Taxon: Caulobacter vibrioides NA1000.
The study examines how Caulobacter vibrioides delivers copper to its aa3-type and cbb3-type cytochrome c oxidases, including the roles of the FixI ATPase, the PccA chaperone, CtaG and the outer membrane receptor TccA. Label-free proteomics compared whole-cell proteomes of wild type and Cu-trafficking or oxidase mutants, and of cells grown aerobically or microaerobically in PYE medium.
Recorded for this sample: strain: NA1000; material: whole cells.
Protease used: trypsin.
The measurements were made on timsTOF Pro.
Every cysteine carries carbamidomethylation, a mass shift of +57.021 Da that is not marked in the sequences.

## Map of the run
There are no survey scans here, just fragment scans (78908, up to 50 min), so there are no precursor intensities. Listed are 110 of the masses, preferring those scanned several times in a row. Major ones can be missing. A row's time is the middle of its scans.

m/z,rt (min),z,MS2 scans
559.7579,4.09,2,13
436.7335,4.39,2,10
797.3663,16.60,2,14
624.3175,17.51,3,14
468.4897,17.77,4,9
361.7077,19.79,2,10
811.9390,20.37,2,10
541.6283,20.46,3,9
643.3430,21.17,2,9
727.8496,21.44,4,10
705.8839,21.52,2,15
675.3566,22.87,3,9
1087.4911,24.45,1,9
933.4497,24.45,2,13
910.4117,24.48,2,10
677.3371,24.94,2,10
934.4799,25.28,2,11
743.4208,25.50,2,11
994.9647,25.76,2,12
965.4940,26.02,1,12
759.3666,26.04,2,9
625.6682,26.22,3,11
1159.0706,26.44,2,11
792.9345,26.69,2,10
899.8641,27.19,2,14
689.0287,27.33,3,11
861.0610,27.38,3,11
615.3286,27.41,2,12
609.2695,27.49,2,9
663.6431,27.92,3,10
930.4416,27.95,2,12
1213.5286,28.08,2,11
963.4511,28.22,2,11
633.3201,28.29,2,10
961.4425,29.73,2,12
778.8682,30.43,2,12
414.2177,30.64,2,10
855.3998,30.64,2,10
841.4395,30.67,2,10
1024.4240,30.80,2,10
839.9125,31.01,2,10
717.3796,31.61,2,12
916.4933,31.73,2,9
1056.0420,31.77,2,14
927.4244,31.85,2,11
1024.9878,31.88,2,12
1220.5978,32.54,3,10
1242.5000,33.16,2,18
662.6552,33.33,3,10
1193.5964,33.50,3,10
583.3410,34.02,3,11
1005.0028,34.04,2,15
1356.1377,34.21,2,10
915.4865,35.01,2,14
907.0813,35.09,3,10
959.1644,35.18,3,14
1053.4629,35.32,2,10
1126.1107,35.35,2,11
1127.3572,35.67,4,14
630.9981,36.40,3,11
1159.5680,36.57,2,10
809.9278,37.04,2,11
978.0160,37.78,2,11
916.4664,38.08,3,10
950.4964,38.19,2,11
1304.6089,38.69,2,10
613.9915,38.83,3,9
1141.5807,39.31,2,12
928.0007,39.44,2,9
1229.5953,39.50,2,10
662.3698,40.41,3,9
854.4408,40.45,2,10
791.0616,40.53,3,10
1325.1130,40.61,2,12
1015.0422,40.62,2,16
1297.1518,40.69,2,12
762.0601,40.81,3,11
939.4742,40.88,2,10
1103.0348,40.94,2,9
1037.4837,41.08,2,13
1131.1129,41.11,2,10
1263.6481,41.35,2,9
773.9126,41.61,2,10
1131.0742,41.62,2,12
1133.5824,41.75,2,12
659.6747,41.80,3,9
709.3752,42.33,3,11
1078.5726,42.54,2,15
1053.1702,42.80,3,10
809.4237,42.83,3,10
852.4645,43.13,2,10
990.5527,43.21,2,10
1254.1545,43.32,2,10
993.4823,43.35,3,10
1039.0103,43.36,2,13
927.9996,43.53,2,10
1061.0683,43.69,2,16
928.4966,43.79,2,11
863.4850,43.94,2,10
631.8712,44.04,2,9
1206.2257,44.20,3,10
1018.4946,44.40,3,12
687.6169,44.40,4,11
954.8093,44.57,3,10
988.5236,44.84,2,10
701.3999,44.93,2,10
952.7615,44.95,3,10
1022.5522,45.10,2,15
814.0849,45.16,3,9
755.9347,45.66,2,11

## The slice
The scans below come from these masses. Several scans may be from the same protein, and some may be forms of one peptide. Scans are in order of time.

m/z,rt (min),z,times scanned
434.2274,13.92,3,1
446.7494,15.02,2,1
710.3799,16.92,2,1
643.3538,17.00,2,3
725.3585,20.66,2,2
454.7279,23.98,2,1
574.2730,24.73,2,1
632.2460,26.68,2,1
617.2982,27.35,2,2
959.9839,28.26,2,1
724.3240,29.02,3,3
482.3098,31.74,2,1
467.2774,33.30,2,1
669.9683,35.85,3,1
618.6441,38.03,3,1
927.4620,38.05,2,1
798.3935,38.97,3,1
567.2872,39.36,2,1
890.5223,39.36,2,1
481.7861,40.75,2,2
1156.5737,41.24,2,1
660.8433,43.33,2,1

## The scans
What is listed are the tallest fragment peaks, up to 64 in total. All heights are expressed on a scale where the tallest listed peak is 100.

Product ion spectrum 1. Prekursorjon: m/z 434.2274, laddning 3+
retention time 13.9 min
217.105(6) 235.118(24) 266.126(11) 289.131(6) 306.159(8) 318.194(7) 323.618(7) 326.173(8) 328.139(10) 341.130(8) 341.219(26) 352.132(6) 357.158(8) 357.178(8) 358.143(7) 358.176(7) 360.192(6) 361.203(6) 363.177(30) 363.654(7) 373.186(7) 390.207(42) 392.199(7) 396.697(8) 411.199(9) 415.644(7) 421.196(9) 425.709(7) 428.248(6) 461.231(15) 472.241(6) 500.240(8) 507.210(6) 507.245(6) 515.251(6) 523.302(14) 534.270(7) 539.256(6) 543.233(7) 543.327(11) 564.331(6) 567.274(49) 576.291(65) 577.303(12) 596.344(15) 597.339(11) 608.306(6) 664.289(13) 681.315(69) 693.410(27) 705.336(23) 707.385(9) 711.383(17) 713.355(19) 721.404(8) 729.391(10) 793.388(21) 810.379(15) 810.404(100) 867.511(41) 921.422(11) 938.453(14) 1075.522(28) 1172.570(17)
Interpreted peaks: 357.18 (y5++), 363.18 (int(PHQ)), 373.19 (y3-NH3+), 390.21 (y3+), 396.70 (y6-H2O++), 421.20 (int(PHW)), 500.24 (int(HQPH)), 576.29 (y4+), 707.39 (b6-H2O+), 713.36 (y5+), 793.39 (y6-NH3+), 810.40 (y6+), 921.42 (y7-NH3+), 938.45 (y7+), 1075.52 (y8+), 1172.57 (y9+)
Call: KPHQPHWQSR (0.99)
Source protein: Biofilm formation and stress response factor BsmA (CCNA_03153, A0A0H3CAW2)

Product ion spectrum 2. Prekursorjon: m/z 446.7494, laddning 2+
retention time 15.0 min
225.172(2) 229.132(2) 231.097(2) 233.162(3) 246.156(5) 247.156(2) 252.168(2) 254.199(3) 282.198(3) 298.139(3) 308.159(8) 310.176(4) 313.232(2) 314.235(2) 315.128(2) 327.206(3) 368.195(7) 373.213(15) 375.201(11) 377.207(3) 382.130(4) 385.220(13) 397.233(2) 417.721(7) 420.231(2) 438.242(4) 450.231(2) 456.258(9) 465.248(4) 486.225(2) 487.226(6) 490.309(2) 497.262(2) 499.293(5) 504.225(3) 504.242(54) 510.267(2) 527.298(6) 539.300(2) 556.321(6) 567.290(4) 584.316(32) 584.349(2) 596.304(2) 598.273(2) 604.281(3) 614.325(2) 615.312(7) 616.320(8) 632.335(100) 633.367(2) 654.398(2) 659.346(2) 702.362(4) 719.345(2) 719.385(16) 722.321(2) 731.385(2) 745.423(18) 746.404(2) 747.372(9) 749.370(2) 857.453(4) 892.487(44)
Interpreted peaks: 229.13 (y2-NH3+), 233.16 (a2+), 246.16 (y2+), 308.16 (y5-NH3++), 373.21 (y6++), 375.20 (y3+), 438.24 (precursor-NH3++), 486.23 (y4-H2O+), 504.24 (y4+), 614.33 (y5-H2O+), 615.31 (y5-NH3+), 632.34 (y5+), 745.42 (y6+), 892.49 (precursor+)
Call: FLKEEAR (0.99)
Source protein: Acyl-CoA dehydrogenase, short-chain specific (CCNA_02564, A0A0H3CA38)
Probable second peptide in the scan: RLDAAGYK (2+, m/z 447.25): 310.18 (y2+), 385.22 (b3+), 456.26 (b4+), 527.30 (b5+), 584.32 (b6+)

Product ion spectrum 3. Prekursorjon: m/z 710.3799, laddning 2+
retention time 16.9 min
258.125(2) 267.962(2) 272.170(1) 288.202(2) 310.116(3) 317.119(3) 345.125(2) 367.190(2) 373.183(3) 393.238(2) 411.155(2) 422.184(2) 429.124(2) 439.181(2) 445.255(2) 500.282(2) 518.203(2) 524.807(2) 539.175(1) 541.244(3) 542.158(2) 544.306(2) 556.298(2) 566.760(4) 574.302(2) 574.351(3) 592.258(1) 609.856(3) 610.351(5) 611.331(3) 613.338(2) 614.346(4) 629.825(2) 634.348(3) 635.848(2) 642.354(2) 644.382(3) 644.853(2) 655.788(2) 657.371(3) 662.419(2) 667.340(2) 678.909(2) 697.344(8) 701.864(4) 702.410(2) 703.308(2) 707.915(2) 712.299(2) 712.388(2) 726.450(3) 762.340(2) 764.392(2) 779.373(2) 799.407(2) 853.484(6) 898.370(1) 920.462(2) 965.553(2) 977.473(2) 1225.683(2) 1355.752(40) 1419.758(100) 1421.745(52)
Interpreted peaks: 272.17 (y2+), 439.18 (b4+), 556.30 (y10-NH3++), 613.34 (y11++), 657.37 (y6+), 701.86 (precursor-NH3++), 853.48 (y8+), 1225.68 (y11+), 1419.76 (precursor+)
Call: HGPM(ox)KPVGLTNPR (0.90)
Source protein: Methylenetetrahydrofolate--tRNA-(uracil-5-)-methyltransferase TrmFO (trmFO, Q9A566)

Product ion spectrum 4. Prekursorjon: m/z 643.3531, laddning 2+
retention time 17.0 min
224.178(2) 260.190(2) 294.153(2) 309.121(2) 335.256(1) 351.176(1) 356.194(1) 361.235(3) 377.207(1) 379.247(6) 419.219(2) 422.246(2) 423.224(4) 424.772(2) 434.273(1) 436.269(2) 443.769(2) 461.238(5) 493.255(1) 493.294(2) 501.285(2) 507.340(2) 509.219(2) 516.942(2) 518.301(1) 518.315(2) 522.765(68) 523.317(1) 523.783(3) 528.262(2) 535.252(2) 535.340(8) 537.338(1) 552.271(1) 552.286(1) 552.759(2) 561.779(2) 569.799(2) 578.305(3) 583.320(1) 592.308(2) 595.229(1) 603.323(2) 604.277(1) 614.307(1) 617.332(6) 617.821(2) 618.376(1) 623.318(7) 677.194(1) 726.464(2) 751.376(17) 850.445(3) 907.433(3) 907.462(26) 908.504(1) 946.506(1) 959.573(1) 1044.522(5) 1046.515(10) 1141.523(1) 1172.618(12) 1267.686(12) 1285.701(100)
Interpreted peaks: 224.18 (b2-H2O+), 356.19 (int(GVQA)), 361.24 (b3-H2O+), 379.25 (b3+), 436.27 (b4+), 507.34 (a5+), 518.32 (b5-NH3+), 522.77 (y9++), 535.25 (y4-NH3+), 535.34 (b5+), 552.27 (y4+), 578.31 (y10-NH3++), 623.32 (y5+), 751.38 (y6+), 850.45 (y7+), 907.46 (y8+), 946.51 (b9-H2O+), 1044.52 (y9+), 1172.62 (y10+), 1285.70 (precursor+)
Call: LKHGVQAETFR (0.99)
Source protein: Methylenetetrahydrofolate--tRNA-(uracil-5-)-methyltransferase TrmFO (trmFO, Q9A566)

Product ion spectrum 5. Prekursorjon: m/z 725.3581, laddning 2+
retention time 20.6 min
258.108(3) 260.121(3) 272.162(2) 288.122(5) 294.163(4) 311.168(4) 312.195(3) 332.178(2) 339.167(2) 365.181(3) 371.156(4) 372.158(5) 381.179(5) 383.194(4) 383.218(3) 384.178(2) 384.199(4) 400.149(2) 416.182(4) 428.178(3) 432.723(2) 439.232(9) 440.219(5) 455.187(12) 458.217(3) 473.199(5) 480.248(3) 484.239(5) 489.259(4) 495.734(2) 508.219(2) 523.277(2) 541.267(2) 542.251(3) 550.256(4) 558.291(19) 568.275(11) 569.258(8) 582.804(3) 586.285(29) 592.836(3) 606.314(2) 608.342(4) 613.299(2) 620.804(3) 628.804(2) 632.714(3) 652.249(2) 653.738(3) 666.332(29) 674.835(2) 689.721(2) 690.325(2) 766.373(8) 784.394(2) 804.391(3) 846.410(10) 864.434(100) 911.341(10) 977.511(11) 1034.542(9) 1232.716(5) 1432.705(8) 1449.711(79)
Interpreted peaks: 258.11 (int(EQ)), 260.12 (a3+), 288.12 (b3+), 312.20 (int(LPT)), 383.22 (y3+), 384.20 (y7++), 416.18 (b4+), 432.72 (y8++), 455.19 (b5-H2O+), 473.20 (b5+), 480.25 (y9-H2O++), 489.26 (y9++), 558.29 (a6+), 568.28 (b6-H2O+), 569.26 (b6-NH3+), 586.29 (b6+), 666.33 (y6+), 674.84 (y13++), 766.37 (b8-H2O+), 784.39 (b8+), 846.41 (y8-H2O+), 864.43 (y8+), 977.51 (y9+), 1034.54 (y10+), 1449.71 (precursor+)
Call: TGEQGLPTPEGAHR (0.99)
Source protein: Biofilm formation and stress response factor BsmA (CCNA_03153, A0A0H3CAW2)

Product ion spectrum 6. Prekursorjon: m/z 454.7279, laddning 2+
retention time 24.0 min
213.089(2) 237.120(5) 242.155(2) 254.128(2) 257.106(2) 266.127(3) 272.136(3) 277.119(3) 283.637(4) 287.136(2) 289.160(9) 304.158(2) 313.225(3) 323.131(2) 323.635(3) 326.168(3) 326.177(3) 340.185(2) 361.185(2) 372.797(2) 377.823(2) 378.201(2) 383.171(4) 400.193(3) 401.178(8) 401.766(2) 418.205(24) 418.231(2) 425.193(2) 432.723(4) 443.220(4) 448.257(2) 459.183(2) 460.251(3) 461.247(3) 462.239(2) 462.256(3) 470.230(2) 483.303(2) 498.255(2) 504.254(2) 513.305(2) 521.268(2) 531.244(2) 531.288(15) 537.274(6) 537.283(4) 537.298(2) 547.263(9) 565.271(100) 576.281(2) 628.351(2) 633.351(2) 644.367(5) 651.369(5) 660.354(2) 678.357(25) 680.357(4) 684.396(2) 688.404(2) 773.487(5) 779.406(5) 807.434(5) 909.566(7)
Interpreted peaks: 213.09 (b2-H2O+), 272.14 (y2-NH3+), 277.12 (int(FE)), 289.16 (y2+), 326.17 (b3-H2O+), 400.19 (y3-H2O+), 401.18 (y3-NH3+), 418.21 (y3+), 547.26 (y4-H2O+), 565.27 (y4+), 678.36 (y5+), 779.41 (y6+)
Call: ETIFENR (0.99)
Source protein: UDP-N-acetylglucosamine 1-carboxyvinyltransferase (murA, B8GZB1)

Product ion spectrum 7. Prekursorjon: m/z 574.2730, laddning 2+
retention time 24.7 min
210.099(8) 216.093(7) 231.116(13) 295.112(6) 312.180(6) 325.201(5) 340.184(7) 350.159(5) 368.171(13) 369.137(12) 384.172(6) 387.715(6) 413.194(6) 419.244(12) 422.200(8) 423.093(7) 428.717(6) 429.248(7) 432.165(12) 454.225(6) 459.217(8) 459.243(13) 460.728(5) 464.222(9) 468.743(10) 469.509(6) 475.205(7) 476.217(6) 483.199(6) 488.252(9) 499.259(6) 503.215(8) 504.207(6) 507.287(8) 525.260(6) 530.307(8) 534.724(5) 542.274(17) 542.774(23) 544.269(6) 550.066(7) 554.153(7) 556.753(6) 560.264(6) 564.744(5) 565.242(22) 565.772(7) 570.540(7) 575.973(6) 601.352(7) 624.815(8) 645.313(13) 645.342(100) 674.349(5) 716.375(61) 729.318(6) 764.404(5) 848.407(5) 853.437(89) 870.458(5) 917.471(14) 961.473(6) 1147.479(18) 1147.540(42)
Interpreted peaks: 295.11 (b2+), 368.17 (b3-CH4SO+), 419.24 (y3+), 503.22 (b4+), 542.27 (precursor-CH4SO++), 542.77 (precursor-CH4SO++ iso1), 645.34 (y5+), 716.38 (y6+), 853.44 (y7+), 1147.54 (precursor+)
Call: FM(ox)HAPELMR (0.99)
Source protein: UDP-N-acetylglucosamine 1-carboxyvinyltransferase (murA, B8GZB1)

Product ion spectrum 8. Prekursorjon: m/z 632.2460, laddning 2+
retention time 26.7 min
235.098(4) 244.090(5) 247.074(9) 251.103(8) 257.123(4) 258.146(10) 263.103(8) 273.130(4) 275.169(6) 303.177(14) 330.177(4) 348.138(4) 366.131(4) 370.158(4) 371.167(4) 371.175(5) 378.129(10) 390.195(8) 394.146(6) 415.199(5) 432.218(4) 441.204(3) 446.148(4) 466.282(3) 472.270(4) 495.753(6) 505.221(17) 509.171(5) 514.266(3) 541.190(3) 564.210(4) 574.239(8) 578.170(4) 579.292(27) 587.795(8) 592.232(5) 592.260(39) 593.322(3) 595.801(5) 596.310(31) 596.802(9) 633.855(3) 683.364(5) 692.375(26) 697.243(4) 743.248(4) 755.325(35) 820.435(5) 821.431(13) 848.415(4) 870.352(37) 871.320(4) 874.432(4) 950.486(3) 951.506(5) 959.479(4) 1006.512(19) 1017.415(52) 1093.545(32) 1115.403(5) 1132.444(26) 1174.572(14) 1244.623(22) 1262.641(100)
Interpreted peaks: 247.07 (b2+), 258.15 (y2-NH3+), 275.17 (y2+), 366.13 (int(DYS)), 378.13 (int(DFD)), 390.20 (y3+), 394.15 (b3+), 505.22 (y4+), 509.17 (b4+), 541.19 (int(DFDY)), 574.24 (y5-H2O+), 592.26 (y5+), 755.33 (y6+), 870.35 (y7+), 1017.42 (y8+), 1115.40 (y9-NH3+), 1132.44 (y9+)
Call: MDFDYSDDQK (0.99)
Source protein: Acyl-CoA dehydrogenase, short-chain specific (CCNA_02564, A0A0H3CA38)

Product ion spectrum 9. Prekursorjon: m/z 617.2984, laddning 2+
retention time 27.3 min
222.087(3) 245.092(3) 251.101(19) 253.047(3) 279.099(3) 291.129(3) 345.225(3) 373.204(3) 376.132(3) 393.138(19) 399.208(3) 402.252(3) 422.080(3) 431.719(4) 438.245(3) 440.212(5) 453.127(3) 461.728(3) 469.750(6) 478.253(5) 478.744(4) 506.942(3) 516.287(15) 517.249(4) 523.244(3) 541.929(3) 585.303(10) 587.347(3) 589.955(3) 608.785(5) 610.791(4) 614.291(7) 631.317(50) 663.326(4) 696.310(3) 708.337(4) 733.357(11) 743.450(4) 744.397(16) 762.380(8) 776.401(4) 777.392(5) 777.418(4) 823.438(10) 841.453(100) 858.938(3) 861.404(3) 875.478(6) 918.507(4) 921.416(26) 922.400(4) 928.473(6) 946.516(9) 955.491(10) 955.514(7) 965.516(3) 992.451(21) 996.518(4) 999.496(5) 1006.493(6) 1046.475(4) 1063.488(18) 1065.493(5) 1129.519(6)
Interpreted peaks: 251.10 (a2+), 279.10 (b2+), 393.14 (b3+), 402.25 (y3+), 440.21 (int(NPLN(deam))), 478.25 (y9++), 516.29 (y5+), 608.79 (precursor-NH3++), 614.29 (y6-NH3+), 631.32 (y6+), 744.40 (y7+), 841.45 (y8+), 955.49 (y9+)
Call: DYNPLN(deam)GGVQR (0.99)
Source protein: Biofilm formation and stress response factor BsmA (CCNA_03153, A0A0H3CAW2)

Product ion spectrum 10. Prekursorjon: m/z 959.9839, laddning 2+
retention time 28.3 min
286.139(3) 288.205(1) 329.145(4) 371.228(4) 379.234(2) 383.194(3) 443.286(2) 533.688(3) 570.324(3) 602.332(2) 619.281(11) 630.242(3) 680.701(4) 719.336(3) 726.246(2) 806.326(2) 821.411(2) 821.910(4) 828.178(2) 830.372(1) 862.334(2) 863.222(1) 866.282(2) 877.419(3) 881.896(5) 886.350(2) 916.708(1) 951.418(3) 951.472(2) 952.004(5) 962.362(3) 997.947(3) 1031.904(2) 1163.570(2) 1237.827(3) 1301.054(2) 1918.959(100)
Interpreted peaks: 288.21 (y2+), 371.23 (b3+), 570.32 (b6+), 830.37 (y16-H2O++), 951.47 (precursor-NH3++), 1918.96 (precursor+)
Call: LKEAGASVEETADGCIIR (0.60); another sequence or form (0.40)
Source protein: UDP-N-acetylglucosamine 1-carboxyvinyltransferase (murA, B8GZB1), if the peptide is right

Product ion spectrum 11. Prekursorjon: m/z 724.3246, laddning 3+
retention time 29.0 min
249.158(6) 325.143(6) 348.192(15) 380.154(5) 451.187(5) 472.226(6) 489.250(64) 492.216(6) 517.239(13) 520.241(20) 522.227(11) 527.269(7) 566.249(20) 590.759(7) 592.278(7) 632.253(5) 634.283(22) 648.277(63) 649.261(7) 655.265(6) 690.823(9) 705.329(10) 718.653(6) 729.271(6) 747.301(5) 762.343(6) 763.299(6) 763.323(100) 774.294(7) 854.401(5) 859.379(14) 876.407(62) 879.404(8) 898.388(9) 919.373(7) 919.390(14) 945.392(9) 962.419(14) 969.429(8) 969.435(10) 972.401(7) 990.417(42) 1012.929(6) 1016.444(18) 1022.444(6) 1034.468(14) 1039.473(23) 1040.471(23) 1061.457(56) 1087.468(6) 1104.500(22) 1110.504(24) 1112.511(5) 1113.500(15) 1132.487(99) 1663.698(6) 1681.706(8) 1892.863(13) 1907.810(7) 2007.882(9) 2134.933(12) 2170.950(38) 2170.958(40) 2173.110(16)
Interpreted peaks: 325.14 (y5++), 348.19 (int(AYI)), 451.19 (b9-H2O++), 472.23 (y4-NH3+), 489.25 (y4+), 520.24 (y8++), 522.23 (b11-H2O++), 632.25 (y5-NH3+), 648.28 (b13++), 718.65 (precursor-NH3+++), 763.32 (y6+), 859.38 (y7-NH3+), 876.41 (y7+), 919.37 (b9+), 962.42 (a10+), 972.40 (b10-H2O+), 990.42 (b10+), 1012.93 (b19++), 1022.44 (y8-NH3+), 1039.47 (y8+), 1040.47 (y8+ iso1), 1061.46 (b11+), 1104.50 (a12+), 1110.50 (y9+), 1132.49 (b12+), 1892.86 (y18+), 2007.88 (y19+), 2170.95 (precursor+)
Call: YDKEGPGGDAAAYINCPMNK (0.99)
Source protein: Methylenetetrahydrofolate--tRNA-(uracil-5-)-methyltransferase TrmFO (trmFO, Q9A566)

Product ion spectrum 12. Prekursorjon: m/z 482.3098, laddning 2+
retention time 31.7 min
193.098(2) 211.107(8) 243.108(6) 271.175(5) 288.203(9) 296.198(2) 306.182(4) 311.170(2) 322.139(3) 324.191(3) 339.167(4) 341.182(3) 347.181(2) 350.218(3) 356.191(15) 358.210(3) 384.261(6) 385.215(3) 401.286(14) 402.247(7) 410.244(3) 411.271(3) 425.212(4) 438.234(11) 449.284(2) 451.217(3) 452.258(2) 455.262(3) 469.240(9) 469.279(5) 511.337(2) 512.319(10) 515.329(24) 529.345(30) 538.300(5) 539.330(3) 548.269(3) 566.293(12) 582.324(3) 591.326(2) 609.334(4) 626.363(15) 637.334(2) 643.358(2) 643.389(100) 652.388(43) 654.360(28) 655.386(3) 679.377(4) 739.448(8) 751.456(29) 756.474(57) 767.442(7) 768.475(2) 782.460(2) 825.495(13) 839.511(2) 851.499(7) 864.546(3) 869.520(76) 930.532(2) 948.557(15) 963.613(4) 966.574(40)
Interpreted peaks: 271.18 (y2-NH3+), 288.20 (y2+), 385.22 (y3-NH3+), 402.25 (y3+), 449.28 (b4+), 515.33 (y4+), 652.39 (y5+), 751.46 (y6+), 864.55 (y7+), 963.61 (precursor+)
Call: VLVHLNLR (0.99)
Source protein: Pyrimidine 5'-nucleotidase family protein (CCNA_00284, A0A0H3C5K2)

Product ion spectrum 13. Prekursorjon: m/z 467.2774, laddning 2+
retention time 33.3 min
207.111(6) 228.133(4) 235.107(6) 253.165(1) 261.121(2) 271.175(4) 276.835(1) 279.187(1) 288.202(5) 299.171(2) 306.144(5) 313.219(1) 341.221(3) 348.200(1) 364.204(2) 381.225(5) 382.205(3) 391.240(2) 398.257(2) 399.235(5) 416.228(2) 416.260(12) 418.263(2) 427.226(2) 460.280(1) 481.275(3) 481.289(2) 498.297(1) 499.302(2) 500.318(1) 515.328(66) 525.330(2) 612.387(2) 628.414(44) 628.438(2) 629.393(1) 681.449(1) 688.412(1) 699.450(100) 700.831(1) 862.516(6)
Interpreted peaks: 207.11 (a2+), 228.13 (int(VQ)), 235.11 (b2+), 271.18 (y2-NH3+), 288.20 (y2+), 306.14 (b3+), 399.24 (y3-NH3+), 416.26 (y3+), 515.33 (y4+), 628.41 (y5+), 699.45 (y6+), 862.52 (y7+)
Call: AYAIVQLR (0.99)
Source protein: Methylenetetrahydrofolate--tRNA-(uracil-5-)-methyltransferase TrmFO (trmFO, Q9A566)

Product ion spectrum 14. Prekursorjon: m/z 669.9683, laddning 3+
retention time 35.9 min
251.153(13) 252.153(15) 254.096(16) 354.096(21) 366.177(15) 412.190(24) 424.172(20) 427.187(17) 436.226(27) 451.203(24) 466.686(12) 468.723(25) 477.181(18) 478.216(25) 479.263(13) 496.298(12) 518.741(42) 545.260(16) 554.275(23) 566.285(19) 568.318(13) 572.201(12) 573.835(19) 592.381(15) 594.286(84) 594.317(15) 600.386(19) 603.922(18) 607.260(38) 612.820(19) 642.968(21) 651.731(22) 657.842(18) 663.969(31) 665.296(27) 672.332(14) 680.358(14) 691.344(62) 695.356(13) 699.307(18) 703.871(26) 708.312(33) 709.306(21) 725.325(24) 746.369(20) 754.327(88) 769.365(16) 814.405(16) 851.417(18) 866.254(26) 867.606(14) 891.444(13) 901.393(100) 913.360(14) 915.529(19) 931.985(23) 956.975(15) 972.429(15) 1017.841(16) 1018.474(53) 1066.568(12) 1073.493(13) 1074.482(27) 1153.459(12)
Interpreted peaks: 251.15 (b2+), 366.18 (b3+), 451.20 (y7++), 478.22 (y4+), 479.26 (b4+), 518.74 (b9++), 545.26 (b10-H2O++), 594.29 (b5+), 607.26 (y5+), 663.97 (precursor-H2O+++), 691.34 (b6+), 699.31 (y12-NH3++), 754.33 (y6+), 901.39 (y7+), 972.43 (y8+), 1018.47 (b9-H2O+), 1073.49 (y9+)
Call: LHDIDPPM(ox)TAFFEDSEK (0.99)
Source protein: Pyrimidine 5'-nucleotidase family protein (CCNA_00284, A0A0H3C5K2)

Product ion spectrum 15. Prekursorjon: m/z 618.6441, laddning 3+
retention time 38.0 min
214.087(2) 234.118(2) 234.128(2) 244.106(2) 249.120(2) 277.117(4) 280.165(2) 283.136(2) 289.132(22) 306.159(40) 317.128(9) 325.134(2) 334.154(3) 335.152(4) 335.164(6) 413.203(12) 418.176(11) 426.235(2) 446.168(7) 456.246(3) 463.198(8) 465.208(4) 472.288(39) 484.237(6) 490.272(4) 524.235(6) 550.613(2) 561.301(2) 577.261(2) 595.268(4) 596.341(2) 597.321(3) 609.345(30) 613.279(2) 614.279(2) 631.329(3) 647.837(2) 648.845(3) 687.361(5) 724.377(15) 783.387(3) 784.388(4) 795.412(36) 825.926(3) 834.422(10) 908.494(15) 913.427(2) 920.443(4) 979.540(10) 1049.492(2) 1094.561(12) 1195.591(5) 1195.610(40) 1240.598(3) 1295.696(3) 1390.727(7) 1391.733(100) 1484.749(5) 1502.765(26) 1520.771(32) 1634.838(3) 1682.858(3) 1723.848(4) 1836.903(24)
Interpreted peaks: 277.12 (int(FE)), 306.16 (a2+), 334.15 (b2+), 413.20 (int(PVTD)), 463.20 (b3+), 472.29 (y4+), 484.24 (int(PVTDA)), 490.27 (y9++), 597.32 (int(PVTDAI)), 609.35 (y5+), 647.84 (y12++), 687.36 (y13-H2O++), 724.38 (y6+), 795.41 (y7+), 834.42 (y15++), 908.49 (y8+), 979.54 (y9+), 1094.56 (y10+), 1195.61 (y11+), 1391.73 (y13+), 1502.77 (y14-H2O+), 1520.77 (y14+)
Call: WFEPVTDAIADHPVTR (0.99)
Source protein: Biofilm formation and stress response factor BsmA (CCNA_03153, A0A0H3CAW2)

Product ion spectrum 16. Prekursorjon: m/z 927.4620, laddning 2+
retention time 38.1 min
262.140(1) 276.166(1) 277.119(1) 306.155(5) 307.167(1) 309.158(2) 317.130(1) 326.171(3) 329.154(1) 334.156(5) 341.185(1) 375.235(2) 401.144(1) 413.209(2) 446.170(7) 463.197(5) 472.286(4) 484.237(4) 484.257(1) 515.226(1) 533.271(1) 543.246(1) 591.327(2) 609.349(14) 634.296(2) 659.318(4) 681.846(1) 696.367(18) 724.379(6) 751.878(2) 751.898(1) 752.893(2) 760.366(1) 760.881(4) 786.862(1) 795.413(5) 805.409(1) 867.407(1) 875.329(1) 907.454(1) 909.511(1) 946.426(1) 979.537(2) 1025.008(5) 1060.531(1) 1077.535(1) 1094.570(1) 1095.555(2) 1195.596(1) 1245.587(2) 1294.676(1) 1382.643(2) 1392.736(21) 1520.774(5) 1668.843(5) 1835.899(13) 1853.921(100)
Same neutral mass as scan 15, in a different charge state and at about the same time. The peaks in common include scan 15's y4+, y5+, y6+, y7+, y9+, y10+, y11+ and y14+.
Interpreted peaks: 276.17 (y2+), 306.16 (a2+), 326.17 (int(EPV)), 334.16 (b2+), 375.24 (y3+), 463.20 (b3+), 472.29 (y4+), 484.24 (int(PVTDA)), 591.33 (y5-H2O+), 609.35 (y5+), 659.32 (b5+), 696.37 (y13++), 724.38 (y6+), 751.88 (y14-H2O++), 760.37 (b6+), 760.88 (y14++), 795.41 (y7+), 946.43 (b8+), 979.54 (y9+), 1077.54 (y10-NH3+), 1094.57 (y10+), 1195.60 (y11+), 1245.59 (b11+), 1294.68 (y12+), 1382.64 (b12+), 1520.77 (y14+), 1853.92 (precursor+)
Call: WFEPVTDAIADHPVTR (0.99)
Source protein: Biofilm formation and stress response factor BsmA (CCNA_03153, A0A0H3CAW2)

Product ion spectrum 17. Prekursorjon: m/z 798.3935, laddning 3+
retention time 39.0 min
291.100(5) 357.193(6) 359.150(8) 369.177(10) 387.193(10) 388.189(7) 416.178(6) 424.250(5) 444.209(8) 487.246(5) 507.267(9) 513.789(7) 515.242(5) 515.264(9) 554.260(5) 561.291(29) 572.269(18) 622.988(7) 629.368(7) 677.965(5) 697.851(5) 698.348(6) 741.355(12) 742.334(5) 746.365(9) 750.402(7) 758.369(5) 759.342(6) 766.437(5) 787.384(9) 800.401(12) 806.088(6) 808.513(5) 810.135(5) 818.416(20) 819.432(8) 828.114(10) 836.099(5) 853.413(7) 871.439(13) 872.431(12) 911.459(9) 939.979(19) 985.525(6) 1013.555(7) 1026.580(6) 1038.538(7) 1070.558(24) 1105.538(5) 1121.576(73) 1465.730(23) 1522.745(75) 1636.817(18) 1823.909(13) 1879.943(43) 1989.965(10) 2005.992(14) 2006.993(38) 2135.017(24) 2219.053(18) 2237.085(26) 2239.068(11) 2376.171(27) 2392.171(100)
Interpreted peaks: 357.19 (int(GWL)), 369.18 (b4-H2O+), 387.19 (b4+), 416.18 (int(TEQG)), 515.24 (b5+), 554.26 (b6-H2O+), 561.29 (y11++), 572.27 (b6+), 629.37 (y7+), 697.85 (y13++), 698.35 (y13++ iso1), 746.37 (y21+++), 766.44 (y8+), 818.42 (y16++), 853.41 (b8-H2O+), 871.44 (b8+), 911.46 (y17++), 939.98 (y18++), 1121.58 (y11+), 1465.73 (y14+), 1522.75 (y15+), 1989.97 (y19-NH3+), 2006.99 (y19+), 2219.05 (b22+), 2237.09 (y21+)
Call: GVTEQGWLGACIPEEHGGLGLGR (0.99)
Source protein: Acyl-CoA dehydrogenase, short-chain specific (CCNA_02564, A0A0H3CA38)

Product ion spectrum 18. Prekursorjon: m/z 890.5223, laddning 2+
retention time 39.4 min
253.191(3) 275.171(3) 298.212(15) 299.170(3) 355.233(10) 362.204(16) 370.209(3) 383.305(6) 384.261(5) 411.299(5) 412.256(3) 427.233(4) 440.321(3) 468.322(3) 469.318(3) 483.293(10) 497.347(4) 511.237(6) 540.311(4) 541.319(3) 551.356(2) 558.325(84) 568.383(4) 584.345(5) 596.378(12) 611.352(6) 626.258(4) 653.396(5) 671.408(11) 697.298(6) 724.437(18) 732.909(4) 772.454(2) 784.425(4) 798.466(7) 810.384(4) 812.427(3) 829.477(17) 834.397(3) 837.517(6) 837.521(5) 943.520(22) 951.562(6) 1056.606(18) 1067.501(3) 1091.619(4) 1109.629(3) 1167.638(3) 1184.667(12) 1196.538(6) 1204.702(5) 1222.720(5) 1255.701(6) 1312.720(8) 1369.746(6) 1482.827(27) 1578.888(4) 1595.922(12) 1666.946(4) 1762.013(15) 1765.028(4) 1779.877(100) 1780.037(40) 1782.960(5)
Interpreted peaks: 275.17 (y3+), 298.21 (b3+), 299.17 (int(IGGA)), 355.23 (int(AIIG)), 362.20 (y4+), 370.21 (int(GAQL)), 383.31 (a4+), 411.30 (b4+), 427.23 (int(AQLN)), 440.32 (a5+), 468.32 (b5+), 540.31 (y6-H2O+), 558.33 (y6+), 568.38 (a7+), 596.38 (b7+), 653.40 (y7-H2O+), 671.41 (y7+), 724.44 (b8+), 732.91 (y16-H2O++), 772.45 (y8+), 798.47 (y17++), 829.48 (y9+), 837.52 (b9+), 943.52 (y10+), 951.56 (b10+), 1056.61 (y11+), 1091.62 (b12-H2O+), 1109.63 (b12+), 1167.64 (y12-NH3+), 1184.67 (y12+), 1204.70 (b13-H2O+), 1222.72 (b13+), 1255.70 (y13+), 1312.72 (y14+), 1369.75 (y15+), 1482.83 (y16+), 1578.89 (y17-NH3+), 1595.92 (y17+), 1666.95 (y18+), 1780.04 (precursor+)
Call: IAIIGGAQLNGTIPVSGAK (0.99)
Source protein: UDP-N-acetylglucosamine 1-carboxyvinyltransferase (murA, B8GZB1)
Probable second peptide in the scan: LKDQVEAWLADCGFK (2+, m/z 890.44): 511.24 (y4+), 584.35 (b5+), 626.26 (y5+), 697.30 (y6+), 784.43 (b7+), 810.38 (y7+), 1067.50 (y9+), 1196.54 (y10+)

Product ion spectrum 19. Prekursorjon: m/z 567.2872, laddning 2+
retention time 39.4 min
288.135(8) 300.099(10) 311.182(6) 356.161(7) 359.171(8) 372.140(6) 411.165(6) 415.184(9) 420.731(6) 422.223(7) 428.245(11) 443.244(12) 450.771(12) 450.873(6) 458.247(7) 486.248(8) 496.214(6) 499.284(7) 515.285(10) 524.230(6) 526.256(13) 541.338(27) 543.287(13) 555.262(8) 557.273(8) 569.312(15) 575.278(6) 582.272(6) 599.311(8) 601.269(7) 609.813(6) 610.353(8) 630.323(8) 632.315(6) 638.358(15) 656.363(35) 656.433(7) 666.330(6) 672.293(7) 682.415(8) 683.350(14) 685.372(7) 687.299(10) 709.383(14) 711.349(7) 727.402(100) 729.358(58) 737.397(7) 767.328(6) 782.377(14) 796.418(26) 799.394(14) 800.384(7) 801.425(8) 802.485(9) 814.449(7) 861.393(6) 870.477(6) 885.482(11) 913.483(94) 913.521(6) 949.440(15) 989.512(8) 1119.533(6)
Interpreted peaks: 415.18 (int(DLDA)), 428.25 (b4+), 541.34 (b5+), 638.36 (b6-H2O+), 656.36 (b6+), 709.38 (b7-H2O+), 727.40 (b7+), 885.48 (a8+), 913.48 (b8+), 949.44 (y8+)
Call: ALKDLDAWMA (0.99)
Source protein: Methylenetetrahydrofolate--tRNA-(uracil-5-)-methyltransferase TrmFO (trmFO, Q9A566)

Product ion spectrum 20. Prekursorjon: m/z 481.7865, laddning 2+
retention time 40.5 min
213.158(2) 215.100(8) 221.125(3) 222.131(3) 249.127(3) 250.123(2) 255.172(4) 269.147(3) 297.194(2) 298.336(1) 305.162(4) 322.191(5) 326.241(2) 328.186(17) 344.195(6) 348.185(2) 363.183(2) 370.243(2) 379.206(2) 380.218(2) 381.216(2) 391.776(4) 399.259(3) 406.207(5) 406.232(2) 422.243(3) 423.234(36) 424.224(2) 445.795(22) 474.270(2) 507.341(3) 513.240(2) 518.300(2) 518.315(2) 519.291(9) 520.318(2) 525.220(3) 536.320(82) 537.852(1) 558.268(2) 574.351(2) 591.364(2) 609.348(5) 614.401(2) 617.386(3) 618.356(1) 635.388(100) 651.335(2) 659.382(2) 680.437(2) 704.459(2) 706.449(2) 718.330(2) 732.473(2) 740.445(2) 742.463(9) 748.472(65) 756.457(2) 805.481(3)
Interpreted peaks: 213.16 (int(VL)), 215.10 (b2+), 305.16 (y2-NH3+), 322.19 (y2+), 326.24 (int(LVI)), 328.19 (b3+), 406.21 (y3-NH3+), 423.23 (y3+), 518.32 (y4-H2O+), 519.29 (y4-NH3+), 536.32 (y4+), 618.36 (y5-NH3+), 635.39 (y5+), 748.47 (y6+)
Call: DVLVITFR (0.99)
Source protein: Biofilm formation and stress response factor BsmA (CCNA_03153, A0A0H3CAW2)

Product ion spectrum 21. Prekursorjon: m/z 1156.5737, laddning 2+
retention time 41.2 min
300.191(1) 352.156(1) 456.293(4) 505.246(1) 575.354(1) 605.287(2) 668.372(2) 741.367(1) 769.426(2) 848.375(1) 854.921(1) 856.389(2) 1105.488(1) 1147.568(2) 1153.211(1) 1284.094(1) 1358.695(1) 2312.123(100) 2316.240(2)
Interpreted peaks: 456.29 (y4+), 668.37 (y6+), 741.37 (b6+), 769.43 (y7+), 854.92 (y15++), 856.39 (b7+), 1147.57 (precursor-H2O++), 2312.12 (precursor+)
Call: FLDEVHDVSLDCLTPDPALR (0.90)
Source protein: Pyrimidine 5'-nucleotidase family protein (CCNA_00284, A0A0H3C5K2)

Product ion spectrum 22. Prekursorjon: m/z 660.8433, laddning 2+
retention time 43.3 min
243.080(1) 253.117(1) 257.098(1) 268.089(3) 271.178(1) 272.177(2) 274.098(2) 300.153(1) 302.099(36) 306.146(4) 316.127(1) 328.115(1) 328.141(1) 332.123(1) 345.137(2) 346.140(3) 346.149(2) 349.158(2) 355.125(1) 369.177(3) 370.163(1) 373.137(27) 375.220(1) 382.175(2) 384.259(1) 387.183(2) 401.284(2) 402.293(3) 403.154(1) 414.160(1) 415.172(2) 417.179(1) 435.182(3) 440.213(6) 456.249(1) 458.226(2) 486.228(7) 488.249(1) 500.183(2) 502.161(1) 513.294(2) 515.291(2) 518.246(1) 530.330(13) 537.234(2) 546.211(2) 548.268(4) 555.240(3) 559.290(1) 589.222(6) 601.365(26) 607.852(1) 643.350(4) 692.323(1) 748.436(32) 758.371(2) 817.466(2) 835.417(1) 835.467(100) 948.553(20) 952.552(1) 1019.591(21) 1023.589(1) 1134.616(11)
Interpreted peaks: 271.18 (y2-NH3+), 302.10 (b3+), 306.15 (int(SFA)), 355.13 (b4-H2O+), 373.14 (b4+), 384.26 (y3-NH3+), 401.28 (y3+), 530.33 (y4+), 555.24 (b6-H2O+), 601.37 (y5+), 748.44 (y6+), 835.47 (y7+), 948.55 (y8+), 1019.59 (y9+), 1134.62 (y10+)
Call: DADAISFAEIIR (0.99)
Source protein: Rrf2 family protein (CCNA_02708, A0A0H3CAI9)

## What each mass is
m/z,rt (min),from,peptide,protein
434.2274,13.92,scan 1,KPHQPHWQSR,Biofilm formation and stress response factor BsmA (A0A0H3CAW2)
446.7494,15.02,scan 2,FLKEEAR,"Acyl-CoA dehydrogenase, short-chain specific (A0A0H3CA38)"
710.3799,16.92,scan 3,HGPM(ox)KPVGLTNPR,trmFO
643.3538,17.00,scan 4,LKHGVQAETFR,trmFO
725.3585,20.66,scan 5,TGEQGLPTPEGAHR,Biofilm formation and stress response factor BsmA (A0A0H3CAW2)
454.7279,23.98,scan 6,ETIFENR,murA
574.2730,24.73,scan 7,FM(ox)HAPELMR,murA
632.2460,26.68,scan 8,MDFDYSDDQK,"Acyl-CoA dehydrogenase, short-chain specific (A0A0H3CA38)"
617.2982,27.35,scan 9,DYNPLN(deam)GGVQR,Biofilm formation and stress response factor BsmA (A0A0H3CAW2)
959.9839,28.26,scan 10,LKEAGASVEETADGCIIR (uncertain),"murA, if the peptide is right"
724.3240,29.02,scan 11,YDKEGPGGDAAAYINCPMNK,trmFO
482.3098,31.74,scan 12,VLVHLNLR,Pyrimidine 5'-nucleotidase family protein (A0A0H3C5K2)
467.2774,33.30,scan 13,AYAIVQLR,trmFO
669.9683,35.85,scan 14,LHDIDPPM(ox)TAFFEDSEK,Pyrimidine 5'-nucleotidase family protein (A0A0H3C5K2)
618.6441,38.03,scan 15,WFEPVTDAIADHPVTR,Biofilm formation and stress response factor BsmA (A0A0H3CAW2)
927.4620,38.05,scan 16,WFEPVTDAIADHPVTR,Biofilm formation and stress response factor BsmA (A0A0H3CAW2)
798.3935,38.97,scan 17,GVTEQGWLGACIPEEHGGLGLGR,"Acyl-CoA dehydrogenase, short-chain specific (A0A0H3CA38)"
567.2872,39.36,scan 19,ALKDLDAWMA,trmFO
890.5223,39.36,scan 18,IAIIGGAQLNGTIPVSGAK,murA
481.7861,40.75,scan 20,DVLVITFR,Biofilm formation and stress response factor BsmA (A0A0H3CAW2)
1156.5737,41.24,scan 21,FLDEVHDVSLDCLTPDPALR,Pyrimidine 5'-nucleotidase family protein (A0A0H3C5K2)
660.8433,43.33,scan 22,DADAISFAEIIR,Rrf2 family protein (A0A0H3CAI9)

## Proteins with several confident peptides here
- Scans 1, 5, 9, 15, 16 and 20: 5 peptides of Biofilm formation and stress response factor BsmA (CCNA_03153, A0A0H3CAW2). These scans cover residues 72-108, 142-155 and 224-231 of its 236 residues.
- Scans 2, 8 and 17: 3 peptides of Acyl-CoA dehydrogenase, short-chain specific (CCNA_02564, A0A0H3CA38). These scans cover residues 1-17 and 47-69 of its 371 residues.
- Scans 3, 4, 11, 13 and 19: 5 peptides of Methylenetetrahydrofolate--tRNA-(uracil-5-)-methyltransferase TrmFO (trmFO, Q9A566). These scans cover residues 200-219, 265-277, 283-290, 308-318 and 465-474 of its 474 residues.
- Scans 6, 7 and 18: 3 peptides of UDP-N-acetylglucosamine 1-carboxyvinyltransferase (murA, B8GZB1). These scans cover residues 4-22 and 330-345 of its 429 residues. Scan 10 may belong here too.
- Scans 12, 14 and 21: 3 peptides of Pyrimidine 5'-nucleotidase family protein (CCNA_00284, A0A0H3C5K2). These scans cover residues 78-97, 121-128 and 157-173 of its 221 residues.